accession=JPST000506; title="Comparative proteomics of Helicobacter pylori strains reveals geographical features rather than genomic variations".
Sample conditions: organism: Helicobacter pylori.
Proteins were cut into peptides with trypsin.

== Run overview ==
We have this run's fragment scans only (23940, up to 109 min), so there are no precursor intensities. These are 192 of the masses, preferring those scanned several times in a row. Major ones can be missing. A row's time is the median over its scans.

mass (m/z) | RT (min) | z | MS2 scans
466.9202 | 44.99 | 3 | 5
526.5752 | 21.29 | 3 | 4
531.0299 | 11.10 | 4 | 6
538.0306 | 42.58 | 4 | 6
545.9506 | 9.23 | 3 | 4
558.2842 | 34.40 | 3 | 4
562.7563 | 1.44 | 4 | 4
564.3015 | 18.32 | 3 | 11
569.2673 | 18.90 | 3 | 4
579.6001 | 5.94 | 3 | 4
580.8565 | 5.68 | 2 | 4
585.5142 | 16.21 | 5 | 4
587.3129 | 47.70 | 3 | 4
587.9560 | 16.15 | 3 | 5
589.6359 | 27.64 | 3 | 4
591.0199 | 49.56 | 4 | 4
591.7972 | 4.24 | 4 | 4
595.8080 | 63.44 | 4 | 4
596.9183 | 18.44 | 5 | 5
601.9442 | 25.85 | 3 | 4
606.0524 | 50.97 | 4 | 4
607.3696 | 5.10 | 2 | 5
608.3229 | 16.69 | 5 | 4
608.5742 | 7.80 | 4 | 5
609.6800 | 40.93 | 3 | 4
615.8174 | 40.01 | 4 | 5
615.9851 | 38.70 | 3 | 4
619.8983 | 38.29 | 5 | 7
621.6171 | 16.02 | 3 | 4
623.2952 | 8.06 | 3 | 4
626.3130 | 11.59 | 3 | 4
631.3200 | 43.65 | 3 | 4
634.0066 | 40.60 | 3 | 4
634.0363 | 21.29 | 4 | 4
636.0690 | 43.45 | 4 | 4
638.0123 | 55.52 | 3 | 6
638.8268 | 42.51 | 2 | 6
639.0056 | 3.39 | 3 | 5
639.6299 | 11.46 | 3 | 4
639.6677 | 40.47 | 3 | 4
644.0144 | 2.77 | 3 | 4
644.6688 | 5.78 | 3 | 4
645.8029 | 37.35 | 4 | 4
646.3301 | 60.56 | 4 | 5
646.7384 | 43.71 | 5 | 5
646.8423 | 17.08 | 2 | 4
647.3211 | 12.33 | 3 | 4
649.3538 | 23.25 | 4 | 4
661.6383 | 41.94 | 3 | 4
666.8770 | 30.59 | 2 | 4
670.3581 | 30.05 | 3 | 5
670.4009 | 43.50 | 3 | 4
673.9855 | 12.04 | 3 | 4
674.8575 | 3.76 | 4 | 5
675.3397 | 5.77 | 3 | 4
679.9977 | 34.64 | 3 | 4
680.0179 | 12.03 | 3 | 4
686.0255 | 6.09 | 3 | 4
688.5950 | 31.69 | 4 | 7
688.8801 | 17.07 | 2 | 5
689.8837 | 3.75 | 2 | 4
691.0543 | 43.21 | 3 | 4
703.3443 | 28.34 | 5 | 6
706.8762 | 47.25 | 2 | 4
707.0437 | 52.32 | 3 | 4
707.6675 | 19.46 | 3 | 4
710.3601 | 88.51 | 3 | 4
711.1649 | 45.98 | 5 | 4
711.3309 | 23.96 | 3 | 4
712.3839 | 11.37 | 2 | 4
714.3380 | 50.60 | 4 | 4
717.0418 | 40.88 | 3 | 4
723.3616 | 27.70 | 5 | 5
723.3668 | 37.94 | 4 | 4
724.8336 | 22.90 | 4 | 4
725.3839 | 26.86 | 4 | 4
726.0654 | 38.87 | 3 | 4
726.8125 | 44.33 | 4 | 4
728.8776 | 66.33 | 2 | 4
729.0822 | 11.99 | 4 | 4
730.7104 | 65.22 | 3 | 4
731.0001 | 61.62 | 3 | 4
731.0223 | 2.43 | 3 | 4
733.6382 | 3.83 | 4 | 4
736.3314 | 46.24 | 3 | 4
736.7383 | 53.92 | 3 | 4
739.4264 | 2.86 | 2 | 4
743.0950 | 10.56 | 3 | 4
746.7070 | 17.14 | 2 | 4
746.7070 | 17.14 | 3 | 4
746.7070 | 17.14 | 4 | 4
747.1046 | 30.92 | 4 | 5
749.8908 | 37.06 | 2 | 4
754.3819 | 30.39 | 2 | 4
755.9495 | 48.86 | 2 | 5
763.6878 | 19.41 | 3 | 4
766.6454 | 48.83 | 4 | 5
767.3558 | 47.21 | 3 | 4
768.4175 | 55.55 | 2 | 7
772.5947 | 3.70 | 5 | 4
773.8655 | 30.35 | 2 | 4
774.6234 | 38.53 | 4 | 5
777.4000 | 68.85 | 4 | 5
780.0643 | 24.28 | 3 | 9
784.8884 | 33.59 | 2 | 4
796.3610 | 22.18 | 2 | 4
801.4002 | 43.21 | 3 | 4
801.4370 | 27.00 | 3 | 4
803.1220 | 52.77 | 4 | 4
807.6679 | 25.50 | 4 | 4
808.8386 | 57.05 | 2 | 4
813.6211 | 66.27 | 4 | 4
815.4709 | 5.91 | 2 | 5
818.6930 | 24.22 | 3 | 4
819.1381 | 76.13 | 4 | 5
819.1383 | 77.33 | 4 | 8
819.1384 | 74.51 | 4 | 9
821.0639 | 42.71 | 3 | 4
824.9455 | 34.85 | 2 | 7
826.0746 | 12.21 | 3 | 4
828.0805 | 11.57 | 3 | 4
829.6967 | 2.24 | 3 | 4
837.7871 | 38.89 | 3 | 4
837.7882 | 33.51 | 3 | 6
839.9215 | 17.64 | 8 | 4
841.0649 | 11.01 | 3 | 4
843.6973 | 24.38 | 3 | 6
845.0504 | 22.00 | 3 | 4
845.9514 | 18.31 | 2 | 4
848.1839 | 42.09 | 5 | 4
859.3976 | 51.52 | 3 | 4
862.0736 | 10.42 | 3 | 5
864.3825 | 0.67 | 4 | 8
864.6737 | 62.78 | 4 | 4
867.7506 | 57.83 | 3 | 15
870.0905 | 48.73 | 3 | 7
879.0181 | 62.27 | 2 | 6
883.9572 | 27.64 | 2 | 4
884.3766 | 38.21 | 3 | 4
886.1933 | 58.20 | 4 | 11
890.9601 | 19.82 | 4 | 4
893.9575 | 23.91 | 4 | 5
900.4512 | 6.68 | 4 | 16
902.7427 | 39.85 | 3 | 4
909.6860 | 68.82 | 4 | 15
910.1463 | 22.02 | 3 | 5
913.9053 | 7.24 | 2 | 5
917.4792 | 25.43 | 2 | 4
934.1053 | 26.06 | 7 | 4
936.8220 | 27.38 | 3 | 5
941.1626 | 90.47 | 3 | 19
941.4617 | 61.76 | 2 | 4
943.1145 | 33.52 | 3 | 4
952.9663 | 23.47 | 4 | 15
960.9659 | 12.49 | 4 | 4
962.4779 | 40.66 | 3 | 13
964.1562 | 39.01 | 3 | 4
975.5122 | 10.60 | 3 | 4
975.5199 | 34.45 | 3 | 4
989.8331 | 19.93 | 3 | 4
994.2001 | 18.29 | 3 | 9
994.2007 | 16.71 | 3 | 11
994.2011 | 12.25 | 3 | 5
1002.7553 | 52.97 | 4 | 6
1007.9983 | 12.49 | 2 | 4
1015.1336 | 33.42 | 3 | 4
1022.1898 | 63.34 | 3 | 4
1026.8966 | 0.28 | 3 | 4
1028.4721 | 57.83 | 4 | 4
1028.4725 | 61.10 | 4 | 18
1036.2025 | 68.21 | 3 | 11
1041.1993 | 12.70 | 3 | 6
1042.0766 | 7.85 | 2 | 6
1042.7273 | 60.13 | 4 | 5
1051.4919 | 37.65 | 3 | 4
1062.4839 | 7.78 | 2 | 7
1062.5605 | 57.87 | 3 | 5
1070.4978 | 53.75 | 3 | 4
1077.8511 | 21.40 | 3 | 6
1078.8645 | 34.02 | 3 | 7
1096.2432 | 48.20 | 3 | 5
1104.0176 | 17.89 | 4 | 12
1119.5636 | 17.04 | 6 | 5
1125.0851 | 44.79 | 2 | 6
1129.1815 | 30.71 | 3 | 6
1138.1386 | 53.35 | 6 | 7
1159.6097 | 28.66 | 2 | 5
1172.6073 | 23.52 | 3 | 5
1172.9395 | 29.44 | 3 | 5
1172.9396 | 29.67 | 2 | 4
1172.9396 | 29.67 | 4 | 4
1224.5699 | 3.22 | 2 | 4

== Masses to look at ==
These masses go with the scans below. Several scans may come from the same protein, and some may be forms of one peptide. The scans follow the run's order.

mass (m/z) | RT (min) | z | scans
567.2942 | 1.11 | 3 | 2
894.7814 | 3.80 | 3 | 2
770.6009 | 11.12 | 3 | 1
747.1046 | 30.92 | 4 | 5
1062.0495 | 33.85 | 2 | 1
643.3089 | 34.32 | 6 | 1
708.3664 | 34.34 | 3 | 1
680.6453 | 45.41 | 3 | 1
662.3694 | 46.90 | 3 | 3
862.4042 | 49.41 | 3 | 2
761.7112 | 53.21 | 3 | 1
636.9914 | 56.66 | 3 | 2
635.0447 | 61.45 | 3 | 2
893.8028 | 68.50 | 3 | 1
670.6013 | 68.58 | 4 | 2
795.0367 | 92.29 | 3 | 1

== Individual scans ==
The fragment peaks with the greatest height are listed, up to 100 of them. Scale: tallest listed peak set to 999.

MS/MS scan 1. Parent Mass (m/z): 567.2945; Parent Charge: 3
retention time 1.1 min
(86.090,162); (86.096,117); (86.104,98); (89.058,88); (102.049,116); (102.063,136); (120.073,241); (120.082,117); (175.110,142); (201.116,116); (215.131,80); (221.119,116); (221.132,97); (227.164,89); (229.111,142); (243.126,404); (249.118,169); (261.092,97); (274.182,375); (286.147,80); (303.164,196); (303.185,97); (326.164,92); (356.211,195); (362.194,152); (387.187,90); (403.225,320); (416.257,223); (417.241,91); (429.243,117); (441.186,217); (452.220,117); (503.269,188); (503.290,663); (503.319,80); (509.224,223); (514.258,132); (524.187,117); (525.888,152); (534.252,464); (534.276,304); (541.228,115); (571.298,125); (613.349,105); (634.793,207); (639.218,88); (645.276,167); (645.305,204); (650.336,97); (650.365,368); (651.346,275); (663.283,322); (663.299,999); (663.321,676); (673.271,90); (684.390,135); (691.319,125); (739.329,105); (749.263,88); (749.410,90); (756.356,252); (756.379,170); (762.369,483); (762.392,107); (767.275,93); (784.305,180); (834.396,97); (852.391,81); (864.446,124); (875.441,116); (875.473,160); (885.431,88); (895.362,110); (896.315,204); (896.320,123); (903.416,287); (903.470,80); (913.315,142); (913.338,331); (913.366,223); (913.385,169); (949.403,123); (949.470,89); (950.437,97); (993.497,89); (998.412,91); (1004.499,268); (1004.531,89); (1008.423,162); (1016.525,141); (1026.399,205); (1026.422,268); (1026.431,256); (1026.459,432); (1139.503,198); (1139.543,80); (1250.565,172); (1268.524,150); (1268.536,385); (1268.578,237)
Peak labels: y4 = 514.258, y6 +NQ = 756.379, y7++ +F = 452.220, y8 +L = 1016.525, y11++ +VLA = 650.365, b6 = 613.349, b7 +A = 684.390, y6-NH3 = 739.329, immonium L/I = 86.096, immonium F = 120.082
Candidate: IDTAVLALFNQGYFK (probable)
Protein: Outer membrane protein assembly factor BamA (bamA, O25369)

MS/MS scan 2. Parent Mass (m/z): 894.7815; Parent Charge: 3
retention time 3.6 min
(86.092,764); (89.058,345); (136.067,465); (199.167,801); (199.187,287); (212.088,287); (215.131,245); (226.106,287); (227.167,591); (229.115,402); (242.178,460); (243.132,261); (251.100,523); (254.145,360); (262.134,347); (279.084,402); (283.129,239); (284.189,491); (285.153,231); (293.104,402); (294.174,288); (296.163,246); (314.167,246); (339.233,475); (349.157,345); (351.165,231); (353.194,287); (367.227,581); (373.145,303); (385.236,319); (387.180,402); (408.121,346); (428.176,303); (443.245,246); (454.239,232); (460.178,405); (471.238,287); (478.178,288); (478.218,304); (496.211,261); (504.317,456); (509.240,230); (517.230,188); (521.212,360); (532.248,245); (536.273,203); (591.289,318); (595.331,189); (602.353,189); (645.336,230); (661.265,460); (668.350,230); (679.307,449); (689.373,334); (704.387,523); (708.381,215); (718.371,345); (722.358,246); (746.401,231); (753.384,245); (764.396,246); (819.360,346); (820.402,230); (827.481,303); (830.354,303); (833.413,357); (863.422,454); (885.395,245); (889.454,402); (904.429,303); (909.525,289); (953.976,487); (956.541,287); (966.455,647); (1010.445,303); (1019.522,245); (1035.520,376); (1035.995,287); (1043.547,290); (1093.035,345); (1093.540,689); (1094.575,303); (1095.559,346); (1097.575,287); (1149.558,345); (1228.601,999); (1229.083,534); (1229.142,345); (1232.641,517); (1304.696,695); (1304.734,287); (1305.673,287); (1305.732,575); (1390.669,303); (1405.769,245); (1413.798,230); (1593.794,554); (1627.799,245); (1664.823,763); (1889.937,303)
Peak labels: y4 = 478.218, y5 +L = 591.289, y6 +L = 704.387, y9 +KFD = 1094.575, y11 +PL = 1304.696, y13 +C[+57.0215]E = 1593.794, y14 +A = 1664.823, y16++ +KN = 953.976, y17++ +Y = 1035.520, y18++ +D = 1093.035, y19++ +L = 1149.558, y21++ +GT = 1228.601, y10-H2O++ = 595.331, y12-H2O++ = 708.381, y16-NH3 = 1889.937, b4-H2O = 367.227, y18++ M+1 = 1093.540
Candidate: LLGTLDYKNAC[+57.0215]EPLKFDLLESDK (secure)
Protein: a variant or close relative of Uncharacterized protein (HG562_00700, A0AAE7PL78)

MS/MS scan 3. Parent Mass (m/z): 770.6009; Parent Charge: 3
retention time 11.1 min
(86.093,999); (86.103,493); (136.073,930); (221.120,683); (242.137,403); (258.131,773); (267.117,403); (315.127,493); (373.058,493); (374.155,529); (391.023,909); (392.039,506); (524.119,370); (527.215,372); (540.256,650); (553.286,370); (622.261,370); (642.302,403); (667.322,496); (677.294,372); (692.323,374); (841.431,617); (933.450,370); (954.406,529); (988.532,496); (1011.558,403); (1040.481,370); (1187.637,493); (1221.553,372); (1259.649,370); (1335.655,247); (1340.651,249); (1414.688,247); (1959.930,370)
Peak labels: no assignments
Candidate: none found

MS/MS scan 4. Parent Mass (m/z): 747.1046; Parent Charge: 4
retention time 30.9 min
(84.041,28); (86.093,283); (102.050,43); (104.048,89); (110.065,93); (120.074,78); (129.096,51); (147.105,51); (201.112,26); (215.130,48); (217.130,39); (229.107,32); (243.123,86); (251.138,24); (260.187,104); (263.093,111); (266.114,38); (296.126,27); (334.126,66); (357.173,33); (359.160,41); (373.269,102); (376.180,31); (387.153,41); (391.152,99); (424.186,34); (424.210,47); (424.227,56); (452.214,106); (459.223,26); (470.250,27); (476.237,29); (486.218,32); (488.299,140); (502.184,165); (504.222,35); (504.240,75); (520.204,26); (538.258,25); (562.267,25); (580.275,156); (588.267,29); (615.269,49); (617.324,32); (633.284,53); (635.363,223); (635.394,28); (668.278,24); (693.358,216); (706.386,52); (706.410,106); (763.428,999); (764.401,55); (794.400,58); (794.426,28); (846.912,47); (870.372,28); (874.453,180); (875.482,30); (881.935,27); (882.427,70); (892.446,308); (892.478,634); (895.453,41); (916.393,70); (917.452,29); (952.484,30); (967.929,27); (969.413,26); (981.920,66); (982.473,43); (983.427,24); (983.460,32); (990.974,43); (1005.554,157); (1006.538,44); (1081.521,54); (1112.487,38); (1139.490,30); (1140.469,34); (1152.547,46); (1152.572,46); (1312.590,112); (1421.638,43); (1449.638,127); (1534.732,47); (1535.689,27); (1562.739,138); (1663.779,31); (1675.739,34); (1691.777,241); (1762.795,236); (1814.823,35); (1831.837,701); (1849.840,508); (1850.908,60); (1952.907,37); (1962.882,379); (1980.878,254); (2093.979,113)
Peak labels: y4 = 488.299, y5 +F = 635.363, y6 +A = 706.410, y7 +G = 763.428, y8 +E = 892.478, y9 +I = 1005.554, y16++ = 917.452, b5 = 452.214, b6 +Q = 580.275, b7 +I = 693.358, b8 +T = 794.426, b9 +T = 895.453, b10 +G = 952.484, b11 +E = 1081.521, b12 +A = 1152.572, b13 +C[+57.0215] = 1312.590, b14 +H = 1449.638, b15 +L = 1562.739, b16 +E = 1691.777, b17 +A = 1762.795, b17+++ = 588.267, b18 +S = 1849.840, b19 +M = 1980.878, b20 +I = 2093.979, y8-H2O = 874.453, b6-H2O = 562.267, b18-H2O = 1831.837, b19-H2O = 1962.882, b19-H2O++ = 981.920, a5 = 424.227, a15 = 1534.732, a16 = 1663.779
Candidate: GVSAHQITTGEAC[+57.0215]HLEASMIEGAFDLLK (secure)
Protein: Hydrogenase/urease maturation factor HypB (hypB, Q9ZKU8)

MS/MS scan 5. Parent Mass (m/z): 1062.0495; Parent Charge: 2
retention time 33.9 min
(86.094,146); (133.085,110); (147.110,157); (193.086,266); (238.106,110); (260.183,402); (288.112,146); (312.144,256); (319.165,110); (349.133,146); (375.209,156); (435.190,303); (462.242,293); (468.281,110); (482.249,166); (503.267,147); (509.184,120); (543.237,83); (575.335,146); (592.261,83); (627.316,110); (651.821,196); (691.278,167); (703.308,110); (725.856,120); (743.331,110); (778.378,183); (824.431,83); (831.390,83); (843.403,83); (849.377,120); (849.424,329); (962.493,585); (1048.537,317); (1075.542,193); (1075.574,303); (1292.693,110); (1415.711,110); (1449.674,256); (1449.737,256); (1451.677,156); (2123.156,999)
Peak labels: y1 +K = 147.110, y5 = 575.335, y10 = 1048.537, b6 = 778.378, b7 +A = 849.424, b8 +L = 962.493, b9 +L = 1075.574, b13 = 1449.737, b7-H2O = 831.390, immonium L/I = 86.094
Candidate: RYDELTALLSSAEVISDIK (probable)
Protein: a variant or close relative of Peptide chain release factor 1 (prfA, Q9ZMZ0)

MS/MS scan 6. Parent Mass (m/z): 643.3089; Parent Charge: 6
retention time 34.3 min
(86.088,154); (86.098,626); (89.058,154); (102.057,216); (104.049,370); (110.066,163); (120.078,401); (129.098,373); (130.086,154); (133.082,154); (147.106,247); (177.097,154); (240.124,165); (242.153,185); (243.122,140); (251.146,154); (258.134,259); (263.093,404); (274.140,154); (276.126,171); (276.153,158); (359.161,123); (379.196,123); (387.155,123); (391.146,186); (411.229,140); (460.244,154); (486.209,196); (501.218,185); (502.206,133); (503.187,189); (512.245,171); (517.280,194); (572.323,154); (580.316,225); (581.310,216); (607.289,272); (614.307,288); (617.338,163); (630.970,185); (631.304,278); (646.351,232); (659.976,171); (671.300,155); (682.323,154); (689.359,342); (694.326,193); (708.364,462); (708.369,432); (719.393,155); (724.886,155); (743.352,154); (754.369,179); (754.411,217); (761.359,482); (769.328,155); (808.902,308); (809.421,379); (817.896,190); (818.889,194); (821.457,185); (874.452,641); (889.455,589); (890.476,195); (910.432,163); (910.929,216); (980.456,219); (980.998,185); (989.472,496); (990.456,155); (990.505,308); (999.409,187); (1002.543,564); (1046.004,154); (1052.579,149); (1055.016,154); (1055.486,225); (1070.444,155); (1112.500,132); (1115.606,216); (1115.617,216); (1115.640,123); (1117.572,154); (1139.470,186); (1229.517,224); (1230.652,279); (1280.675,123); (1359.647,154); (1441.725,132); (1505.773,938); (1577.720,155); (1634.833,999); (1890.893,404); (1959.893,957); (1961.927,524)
Peak labels: y2 +EK = 276.153, y6 = 646.351, b6 = 580.316, b7 +Q = 708.369, b8 +I = 821.457, b8++ = 411.229, b13 = 1280.675, b15 +C[+57.0215]H = 1577.720, b17++ +LE = 910.432, b17+++ = 607.289, b18 +A = 1890.893, b18+++ = 630.970, b19++ +S = 989.472, b19+++ = 659.976, y1-NH3 = 130.086, y7-NH3 = 743.352, y15-NH3++ = 808.902, b19-H2O = 1959.893, b19-H2O++ = 980.456, b20-H2O++ = 1046.004, immonium L/I = 86.098, immonium M = 104.049, immonium F = 120.078, b18+++ M+1 = 631.304, b17++ M+1 = 910.929
Candidate: KGVSAHQITTGEAC[+57.0215]HLEASMIEGAFDLLKNEGALEK (probable)
Protein: a variant or close relative of Hydrogenase/urease maturation factor HypB (hypB, Q9ZKU8)

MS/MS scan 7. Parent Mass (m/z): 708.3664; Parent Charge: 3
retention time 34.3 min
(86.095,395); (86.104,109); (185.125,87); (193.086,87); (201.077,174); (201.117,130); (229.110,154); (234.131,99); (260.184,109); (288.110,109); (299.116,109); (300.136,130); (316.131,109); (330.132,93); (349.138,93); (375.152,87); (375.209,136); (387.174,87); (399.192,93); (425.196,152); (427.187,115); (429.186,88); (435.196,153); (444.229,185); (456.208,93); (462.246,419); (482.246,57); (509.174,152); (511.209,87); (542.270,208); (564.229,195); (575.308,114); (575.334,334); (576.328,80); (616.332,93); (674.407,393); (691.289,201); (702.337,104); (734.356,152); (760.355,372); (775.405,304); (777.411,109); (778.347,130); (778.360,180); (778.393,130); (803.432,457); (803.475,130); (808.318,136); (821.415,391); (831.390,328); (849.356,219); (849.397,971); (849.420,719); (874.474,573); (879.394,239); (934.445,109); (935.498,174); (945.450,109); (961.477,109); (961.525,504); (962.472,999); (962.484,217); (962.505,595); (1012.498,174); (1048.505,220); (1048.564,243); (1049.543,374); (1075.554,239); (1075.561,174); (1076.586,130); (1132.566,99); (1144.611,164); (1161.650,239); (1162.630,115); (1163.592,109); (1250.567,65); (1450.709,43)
The same neutral mass as scan 5, in a different charge state and at about the same time. The peaks in common include that scan's b6, b7, b8, b9 and y5.
Peak labels: y5 = 575.334, y6 +V = 674.407, y8 +AE = 874.474, y9 +S = 961.525, y10 +S = 1048.564, y11 +L = 1161.650, b3 +RYD = 435.196, b6 +ELT = 778.360, b7 +A = 849.420, b8 +L = 962.505, b9 +L = 1075.561, b10 +S = 1162.630, b6-H2O = 760.355, b7-H2O = 831.390, b8-NH3 = 945.450, b10-H2O = 1144.611, b11-H2O++ = 616.332, a7 = 821.415, int(SSAE) = 375.152, immonium L/I = 86.095
Candidate: RYDELTALLSSAEVISDIK (secure)
Protein: a variant or close relative of Peptide chain release factor 1 (prfA, Q9ZMZ0)

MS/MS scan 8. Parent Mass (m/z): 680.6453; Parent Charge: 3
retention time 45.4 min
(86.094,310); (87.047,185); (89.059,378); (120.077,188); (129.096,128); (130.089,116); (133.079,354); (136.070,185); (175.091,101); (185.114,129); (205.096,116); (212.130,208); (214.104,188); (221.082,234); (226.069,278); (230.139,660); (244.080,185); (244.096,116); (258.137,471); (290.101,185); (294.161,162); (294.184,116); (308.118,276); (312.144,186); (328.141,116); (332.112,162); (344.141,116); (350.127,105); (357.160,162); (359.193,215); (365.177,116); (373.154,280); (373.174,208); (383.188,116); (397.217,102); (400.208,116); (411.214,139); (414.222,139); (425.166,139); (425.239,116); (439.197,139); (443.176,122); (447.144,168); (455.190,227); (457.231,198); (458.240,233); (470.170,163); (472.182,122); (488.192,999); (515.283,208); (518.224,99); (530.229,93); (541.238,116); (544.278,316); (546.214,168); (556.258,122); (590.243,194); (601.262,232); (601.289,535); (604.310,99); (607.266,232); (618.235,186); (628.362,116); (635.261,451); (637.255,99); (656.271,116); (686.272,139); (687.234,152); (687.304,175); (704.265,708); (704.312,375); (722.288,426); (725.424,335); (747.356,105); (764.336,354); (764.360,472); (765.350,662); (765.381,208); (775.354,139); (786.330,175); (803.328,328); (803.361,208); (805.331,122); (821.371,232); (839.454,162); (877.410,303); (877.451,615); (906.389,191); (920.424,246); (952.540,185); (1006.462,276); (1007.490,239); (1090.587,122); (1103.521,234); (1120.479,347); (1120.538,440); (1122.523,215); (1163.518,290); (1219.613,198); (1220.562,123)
Peak labels: y2 +FK = 294.184, y4 +SY = 544.278, y5 +G = 601.289, y6 +Y = 764.360, y7 +I = 877.451, y9 +NE = 1120.538, y10 +V = 1219.613, b3 +[+57.0215]-SLD = 373.174, b4 +D = 488.192, b5 +F = 635.261, b6 +S = 722.288, b7 +V = 821.371, b8 +V = 920.424, b10 +NE = 1163.518, y9-NH3 = 1103.521, b7-H2O = 803.361, int(GSYF) = 455.190, immonium L/I = 86.094
Candidate: [+57.0215]-SLDDFSVVNEIYGSYFK (favoured)
Protein: RidA family protein (F7218_04450, A0A0L0PCU3), if the peptide is right

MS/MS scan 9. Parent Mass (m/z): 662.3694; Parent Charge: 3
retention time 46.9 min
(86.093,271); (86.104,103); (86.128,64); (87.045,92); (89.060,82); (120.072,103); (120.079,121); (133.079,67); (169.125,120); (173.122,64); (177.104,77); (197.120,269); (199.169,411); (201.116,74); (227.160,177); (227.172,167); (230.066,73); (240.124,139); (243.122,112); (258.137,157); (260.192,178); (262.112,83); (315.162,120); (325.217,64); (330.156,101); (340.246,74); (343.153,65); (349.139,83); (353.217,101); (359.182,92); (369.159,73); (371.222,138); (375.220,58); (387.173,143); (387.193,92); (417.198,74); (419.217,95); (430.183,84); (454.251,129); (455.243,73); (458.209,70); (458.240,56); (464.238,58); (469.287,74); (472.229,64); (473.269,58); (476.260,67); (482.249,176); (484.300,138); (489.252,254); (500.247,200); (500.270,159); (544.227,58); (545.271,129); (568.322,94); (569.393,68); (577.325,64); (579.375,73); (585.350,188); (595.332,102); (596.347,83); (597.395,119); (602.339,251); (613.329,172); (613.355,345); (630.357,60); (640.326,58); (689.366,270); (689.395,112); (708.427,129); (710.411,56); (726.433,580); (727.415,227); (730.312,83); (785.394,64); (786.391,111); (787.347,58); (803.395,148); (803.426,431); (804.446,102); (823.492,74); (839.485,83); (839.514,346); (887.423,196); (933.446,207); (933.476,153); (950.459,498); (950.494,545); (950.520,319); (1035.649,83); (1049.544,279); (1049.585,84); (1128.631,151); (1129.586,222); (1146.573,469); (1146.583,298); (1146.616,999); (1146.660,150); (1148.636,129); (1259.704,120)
Peak labels: y2 +IK = 260.192, y10 = 1146.616, y11 +I = 1259.704, y11++ = 630.357, b3 +ELK = 371.222, b5 +IL = 597.395, b6 +E = 726.433, b7 +I = 839.514, b8++ +Q = 484.300, y10-H2O = 1128.631, y10-NH3 = 1129.586, b3-H2O = 353.217, b5-H2O = 579.375, b6-H2O = 708.427, a5 = 569.393, immonium L/I = 86.093
Candidate: ELKILEIQKSELETAIK (probable)
Protein: Peptide chain release factor 1 (prfA, Q9ZMZ0)

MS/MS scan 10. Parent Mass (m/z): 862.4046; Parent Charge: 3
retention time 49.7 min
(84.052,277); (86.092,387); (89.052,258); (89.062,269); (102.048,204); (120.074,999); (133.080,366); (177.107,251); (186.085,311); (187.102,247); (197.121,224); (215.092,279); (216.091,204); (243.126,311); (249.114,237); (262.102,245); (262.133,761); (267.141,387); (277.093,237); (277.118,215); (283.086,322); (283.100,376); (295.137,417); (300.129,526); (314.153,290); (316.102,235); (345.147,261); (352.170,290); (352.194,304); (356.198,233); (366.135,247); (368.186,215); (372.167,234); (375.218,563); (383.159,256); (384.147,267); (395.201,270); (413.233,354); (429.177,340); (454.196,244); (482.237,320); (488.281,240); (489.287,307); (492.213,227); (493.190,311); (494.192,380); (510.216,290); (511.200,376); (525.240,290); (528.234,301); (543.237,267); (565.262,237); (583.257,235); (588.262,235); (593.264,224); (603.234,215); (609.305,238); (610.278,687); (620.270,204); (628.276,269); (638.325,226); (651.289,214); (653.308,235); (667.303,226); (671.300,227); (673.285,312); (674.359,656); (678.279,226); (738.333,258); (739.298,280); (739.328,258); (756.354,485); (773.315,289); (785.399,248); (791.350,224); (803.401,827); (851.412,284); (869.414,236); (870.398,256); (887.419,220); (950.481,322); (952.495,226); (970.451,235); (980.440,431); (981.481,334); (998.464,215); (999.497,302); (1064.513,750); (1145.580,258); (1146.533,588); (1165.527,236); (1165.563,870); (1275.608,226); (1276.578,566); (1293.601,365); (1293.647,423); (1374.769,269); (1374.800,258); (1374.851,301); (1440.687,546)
Peak labels: y2 +DK = 262.133, y3 +I = 375.218, y6 +GEI = 674.359, y7 +E = 803.401, y8 +F = 950.481, y9 +N = 1064.513, y10 +T = 1165.563, y11 +Q = 1293.601, y12 +F = 1440.687, b2 +QG = 186.085, b3 +N = 300.129, b5 +LD = 528.234, b7 +VE = 756.354, b8 +L = 869.414, b9 +E = 998.464, y7-H2O = 785.399, y11-H2O = 1275.608, y11-NH3 = 1276.578, b3-NH3 = 283.100, b4-H2O = 395.201, b5-H2O = 510.216, b5-NH3 = 511.200, b6-NH3 = 610.278, b7-H2O = 738.333, b7-NH3 = 739.328, b8-H2O = 851.412, b9-H2O = 980.440, int(GEII) = 413.233, immonium L/I = 86.092
Candidate: QGNLDVELEFFQTNFEGEIIDK (secure)
Protein: 3-dehydroquinate dehydratase (aroQ, Q48255)

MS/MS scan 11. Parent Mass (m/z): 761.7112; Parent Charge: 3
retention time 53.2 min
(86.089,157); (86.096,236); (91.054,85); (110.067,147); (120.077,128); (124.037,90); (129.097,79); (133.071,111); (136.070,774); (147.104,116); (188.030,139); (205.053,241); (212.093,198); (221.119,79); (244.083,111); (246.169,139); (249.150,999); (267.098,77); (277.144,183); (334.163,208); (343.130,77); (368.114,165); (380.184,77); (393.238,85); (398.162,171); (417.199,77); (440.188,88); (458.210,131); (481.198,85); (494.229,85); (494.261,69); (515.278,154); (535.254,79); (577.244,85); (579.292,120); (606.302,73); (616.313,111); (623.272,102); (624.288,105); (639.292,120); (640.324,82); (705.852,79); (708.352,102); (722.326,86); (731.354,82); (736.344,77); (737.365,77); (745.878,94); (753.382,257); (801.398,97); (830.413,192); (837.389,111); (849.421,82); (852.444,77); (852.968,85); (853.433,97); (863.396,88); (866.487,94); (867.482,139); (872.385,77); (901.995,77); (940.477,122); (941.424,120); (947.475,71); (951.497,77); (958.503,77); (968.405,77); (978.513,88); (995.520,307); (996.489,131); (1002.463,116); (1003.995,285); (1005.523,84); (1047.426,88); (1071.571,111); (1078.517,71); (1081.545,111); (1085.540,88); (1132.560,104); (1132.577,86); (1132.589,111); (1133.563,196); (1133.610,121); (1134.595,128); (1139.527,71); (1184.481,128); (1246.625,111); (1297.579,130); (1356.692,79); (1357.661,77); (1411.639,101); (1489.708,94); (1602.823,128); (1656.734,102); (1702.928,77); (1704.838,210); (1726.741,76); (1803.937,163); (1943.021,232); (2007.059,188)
Peak labels: y6 = 753.382, y7 +I = 866.487, y8 +E = 995.520, y9 +H = 1132.577, y12 +DQ[+0.9840]I = 1489.708, y13 +L = 1602.823, y14++ +T = 852.444, y17++ +GM[+15.9949]V = 1003.995, y18++ +Y = 1085.540, y8-NH3 = 978.513, y11-H2O = 1356.692, y11-NH3 = 1357.661, b10-H2O = 1133.563, immonium L/I = 86.096
Candidate: LYGM[+15.9949]VTLDQ[+0.9840]IHEIMQTFVK (favoured)
Protein: 3-dehydroquinate dehydratase (aroQ, Q48255), if the peptide is right

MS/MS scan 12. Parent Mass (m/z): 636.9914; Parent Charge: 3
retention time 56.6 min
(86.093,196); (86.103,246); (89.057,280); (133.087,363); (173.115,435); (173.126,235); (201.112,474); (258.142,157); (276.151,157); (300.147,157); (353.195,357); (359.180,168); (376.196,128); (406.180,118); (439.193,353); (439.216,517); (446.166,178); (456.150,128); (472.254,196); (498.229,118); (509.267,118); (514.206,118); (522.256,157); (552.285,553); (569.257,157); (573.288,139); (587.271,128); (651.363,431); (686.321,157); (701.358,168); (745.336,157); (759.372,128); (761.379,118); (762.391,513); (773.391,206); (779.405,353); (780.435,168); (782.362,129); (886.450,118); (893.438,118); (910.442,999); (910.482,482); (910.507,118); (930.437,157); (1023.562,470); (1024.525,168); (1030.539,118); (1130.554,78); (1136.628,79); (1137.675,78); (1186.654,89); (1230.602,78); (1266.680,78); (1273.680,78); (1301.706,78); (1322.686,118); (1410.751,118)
Peak labels: y2 +EK = 276.151, y3 +Y = 439.216, y5 +VL = 651.363, y7 +MQ = 910.482, y8 +I = 1023.562, y9 +L = 1136.628, y11 +GE = 1322.686, b9 = 886.450, b11 +IM = 1130.554, y2-H2O = 258.142, y6-NH3 = 762.391, y7-NH3 = 893.438, y13-NH3++ = 761.379, a2 = 173.126, int(IMQV) = 472.254, immonium L/I = 86.093
Candidate: SIVAESGELIMQVLYEK (secure)
Protein: a variant or close relative of Diaminopimelate decarboxylase (lysA, A0AAD1DCT8)

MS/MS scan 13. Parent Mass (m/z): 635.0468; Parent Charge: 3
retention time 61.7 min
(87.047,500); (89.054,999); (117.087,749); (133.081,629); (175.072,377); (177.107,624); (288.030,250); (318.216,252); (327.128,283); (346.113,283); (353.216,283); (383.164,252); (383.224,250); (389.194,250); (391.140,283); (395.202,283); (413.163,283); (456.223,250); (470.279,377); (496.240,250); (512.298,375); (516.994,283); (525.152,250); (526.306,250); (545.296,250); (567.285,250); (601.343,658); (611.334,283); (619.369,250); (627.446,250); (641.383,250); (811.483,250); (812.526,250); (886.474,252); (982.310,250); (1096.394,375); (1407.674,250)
Peak labels: no assignments
Candidate: unassigned

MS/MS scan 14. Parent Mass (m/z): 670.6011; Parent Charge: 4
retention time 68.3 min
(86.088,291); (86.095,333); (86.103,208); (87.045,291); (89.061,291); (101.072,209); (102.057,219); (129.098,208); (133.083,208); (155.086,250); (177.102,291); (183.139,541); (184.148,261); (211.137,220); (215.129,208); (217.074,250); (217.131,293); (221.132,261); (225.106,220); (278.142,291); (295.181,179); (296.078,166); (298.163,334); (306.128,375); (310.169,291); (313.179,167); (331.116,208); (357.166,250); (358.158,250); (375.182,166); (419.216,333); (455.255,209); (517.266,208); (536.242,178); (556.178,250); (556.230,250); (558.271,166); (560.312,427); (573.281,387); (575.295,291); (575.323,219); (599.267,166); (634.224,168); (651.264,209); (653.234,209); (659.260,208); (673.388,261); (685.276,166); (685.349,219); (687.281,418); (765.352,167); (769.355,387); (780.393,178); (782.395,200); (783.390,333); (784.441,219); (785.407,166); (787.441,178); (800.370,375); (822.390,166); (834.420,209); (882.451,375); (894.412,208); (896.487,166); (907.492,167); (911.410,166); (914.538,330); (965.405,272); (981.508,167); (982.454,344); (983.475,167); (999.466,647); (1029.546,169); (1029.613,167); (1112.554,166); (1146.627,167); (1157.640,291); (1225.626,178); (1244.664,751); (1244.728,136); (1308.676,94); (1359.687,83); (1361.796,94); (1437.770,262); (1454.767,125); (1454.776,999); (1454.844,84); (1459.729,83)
Peak labels: y2 +YK = 310.169, y4 +HI = 560.312, y5 +I = 673.388, y7 +LQ = 914.538, y8 +D = 1029.546, y9 +Q = 1157.640, y10 +S = 1244.664, y12 +PI = 1454.776, y13++ +I = 784.441, b6 = 687.281, b7 +I = 800.370, b9 +QA = 999.466, b10 +L = 1112.554, b11 +I = 1225.626, y12-NH3 = 1437.770, b8-NH3 = 911.410, b9-NH3 = 982.454, a3 = 331.116, immonium L/I = 86.095
Candidate: DENNTLIQALIPISQDLQIHIYK (probable)
Protein: a variant or close relative of Metalloendopeptidase like protein (NCTC13338_01021, A0A377IRH3)

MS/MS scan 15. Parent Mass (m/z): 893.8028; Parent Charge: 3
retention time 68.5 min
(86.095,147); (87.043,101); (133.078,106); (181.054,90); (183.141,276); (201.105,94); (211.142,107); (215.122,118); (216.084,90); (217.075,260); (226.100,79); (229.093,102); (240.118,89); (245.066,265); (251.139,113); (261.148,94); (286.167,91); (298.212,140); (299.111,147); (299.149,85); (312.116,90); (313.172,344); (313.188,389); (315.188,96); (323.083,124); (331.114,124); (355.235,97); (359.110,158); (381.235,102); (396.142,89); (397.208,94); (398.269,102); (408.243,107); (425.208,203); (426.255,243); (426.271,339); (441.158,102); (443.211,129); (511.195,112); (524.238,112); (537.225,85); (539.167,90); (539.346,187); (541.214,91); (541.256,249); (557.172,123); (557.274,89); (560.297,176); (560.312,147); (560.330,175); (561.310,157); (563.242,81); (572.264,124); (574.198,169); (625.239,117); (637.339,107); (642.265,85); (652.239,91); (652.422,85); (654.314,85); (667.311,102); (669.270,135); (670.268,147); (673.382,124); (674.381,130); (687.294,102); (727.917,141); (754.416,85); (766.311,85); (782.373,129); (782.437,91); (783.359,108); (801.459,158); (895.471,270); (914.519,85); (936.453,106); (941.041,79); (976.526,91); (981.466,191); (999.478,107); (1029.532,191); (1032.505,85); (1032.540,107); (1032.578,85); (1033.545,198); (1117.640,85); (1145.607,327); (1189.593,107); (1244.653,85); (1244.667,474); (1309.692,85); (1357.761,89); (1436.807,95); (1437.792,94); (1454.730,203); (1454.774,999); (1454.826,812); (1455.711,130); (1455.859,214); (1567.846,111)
Same neutral mass as scan 14, in a different charge state and at about the same time. Recurring here: scan 14's b6, b9, y4 and y10.
Peak labels: y4 = 560.312, y6 +QI = 801.459, y10 = 1244.667, y11 +I = 1357.761, y12 +P = 1454.826, y12++ = 727.917, b6 = 687.294, b9 +IQA = 999.478, y12-H2O = 1436.807, y12-NH3 = 1437.792, b6-NH3 = 670.268, b7-H2O = 782.373, b7-NH3 = 783.359, b9-H2O = 981.466, immonium L/I = 86.095
Candidate: DENNTLIQALIPISQDLQIHIYK (probable)
Protein: a variant or close relative of Metalloendopeptidase like protein (NCTC13338_01021, A0A377IRH3)

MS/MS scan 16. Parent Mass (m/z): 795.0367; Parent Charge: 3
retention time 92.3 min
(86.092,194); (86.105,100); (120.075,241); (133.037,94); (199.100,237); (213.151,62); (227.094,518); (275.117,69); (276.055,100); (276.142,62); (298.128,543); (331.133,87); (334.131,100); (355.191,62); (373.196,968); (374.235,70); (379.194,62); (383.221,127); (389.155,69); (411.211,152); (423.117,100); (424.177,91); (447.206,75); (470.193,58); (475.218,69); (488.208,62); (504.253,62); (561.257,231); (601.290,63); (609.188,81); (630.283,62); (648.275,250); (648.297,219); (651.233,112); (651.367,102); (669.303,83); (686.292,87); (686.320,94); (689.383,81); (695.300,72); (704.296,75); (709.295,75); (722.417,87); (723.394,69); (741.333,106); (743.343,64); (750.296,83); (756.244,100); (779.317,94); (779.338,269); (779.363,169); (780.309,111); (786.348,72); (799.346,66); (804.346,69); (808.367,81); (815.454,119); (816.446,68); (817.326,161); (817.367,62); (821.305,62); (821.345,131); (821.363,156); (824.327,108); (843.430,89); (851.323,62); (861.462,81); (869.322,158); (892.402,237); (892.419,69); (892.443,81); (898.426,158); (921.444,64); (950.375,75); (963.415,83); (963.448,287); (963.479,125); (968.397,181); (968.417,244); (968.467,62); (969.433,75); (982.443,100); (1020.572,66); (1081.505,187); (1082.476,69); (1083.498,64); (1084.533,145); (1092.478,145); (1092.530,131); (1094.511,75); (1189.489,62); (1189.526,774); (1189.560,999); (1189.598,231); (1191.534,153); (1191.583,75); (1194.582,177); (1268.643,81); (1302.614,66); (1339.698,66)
Peak labels: y4 = 504.253, y6 +SG = 648.297, y7 +M = 779.338, y8 +L = 892.419, y9 +A = 963.479, y11 +PE = 1189.560, b3 +VLC[+57.0215] = 373.196, b4 +D = 488.208, b7 +FDA = 821.345, b8 +F = 968.417, b9 +L = 1081.505, b10 +L = 1194.582, y3-H2O = 355.191, y6-H2O = 630.283
Candidate: VLC[+57.0215]DFDAFLLPEALMSGMPEK (secure)
Protein: a variant or close relative of Uncharacterized protein (EGW01_02080, A0A3N5D270)

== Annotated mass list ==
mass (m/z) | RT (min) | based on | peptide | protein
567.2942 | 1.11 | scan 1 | IDTAVLALFNQGYFK | bamA
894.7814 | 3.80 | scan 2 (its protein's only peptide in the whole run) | LLGTLDYKNAC[+57.0215]EPLKFDLLESDK | a variant or close relative of Uncharacterized protein (A0AAE7PL78) (rests on one peptide)
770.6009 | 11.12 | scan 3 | unknown | -
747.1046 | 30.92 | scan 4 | GVSAHQITTGEAC[+57.0215]HLEASMIEGAFDLLK | hypB
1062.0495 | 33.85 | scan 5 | RYDELTALLSSAEVISDIK | a variant or close relative of prfA
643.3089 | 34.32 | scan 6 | KGVSAHQITTGEAC[+57.0215]HLEASMIEGAFDLLKNEGALEK | a variant or close relative of hypB
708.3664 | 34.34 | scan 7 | RYDELTALLSSAEVISDIK | a variant or close relative of prfA
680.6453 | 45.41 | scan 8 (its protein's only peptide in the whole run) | [+57.0215]-SLDDFSVVNEIYGSYFK (uncertain) | RidA family protein (A0A0L0PCU3), if the peptide is right (rests on one peptide)
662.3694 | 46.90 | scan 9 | ELKILEIQKSELETAIK | prfA
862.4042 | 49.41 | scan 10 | QGNLDVELEFFQTNFEGEIIDK | aroQ
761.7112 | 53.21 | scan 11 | LYGM[+15.9949]VTLDQ[+0.9840]IHEIMQTFVK (uncertain) | aroQ, if the peptide is right
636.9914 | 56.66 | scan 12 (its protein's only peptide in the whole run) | SIVAESGELIMQVLYEK | a variant or close relative of lysA (rests on one peptide)
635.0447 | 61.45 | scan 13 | unknown | -
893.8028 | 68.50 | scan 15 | DENNTLIQALIPISQDLQIHIYK | a variant or close relative of Metalloendopeptidase like protein (A0A377IRH3)
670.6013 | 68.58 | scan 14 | DENNTLIQALIPISQDLQIHIYK | a variant or close relative of Metalloendopeptidase like protein (A0A377IRH3)
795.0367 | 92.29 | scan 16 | VLC[+57.0215]DFDAFLLPEALMSGMPEK | a variant or close relative of Uncharacterized protein (A0A3N5D270)

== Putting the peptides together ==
- Scans 4 and 6: 2 peptides of Hydrogenase/urease maturation factor HypB (hypB, Q9ZKU8) or of its close relatives.
- Scans 5, 7 and 9: 2 peptides of Peptide chain release factor 1 (prfA, Q9ZMZ0) or of its close relatives.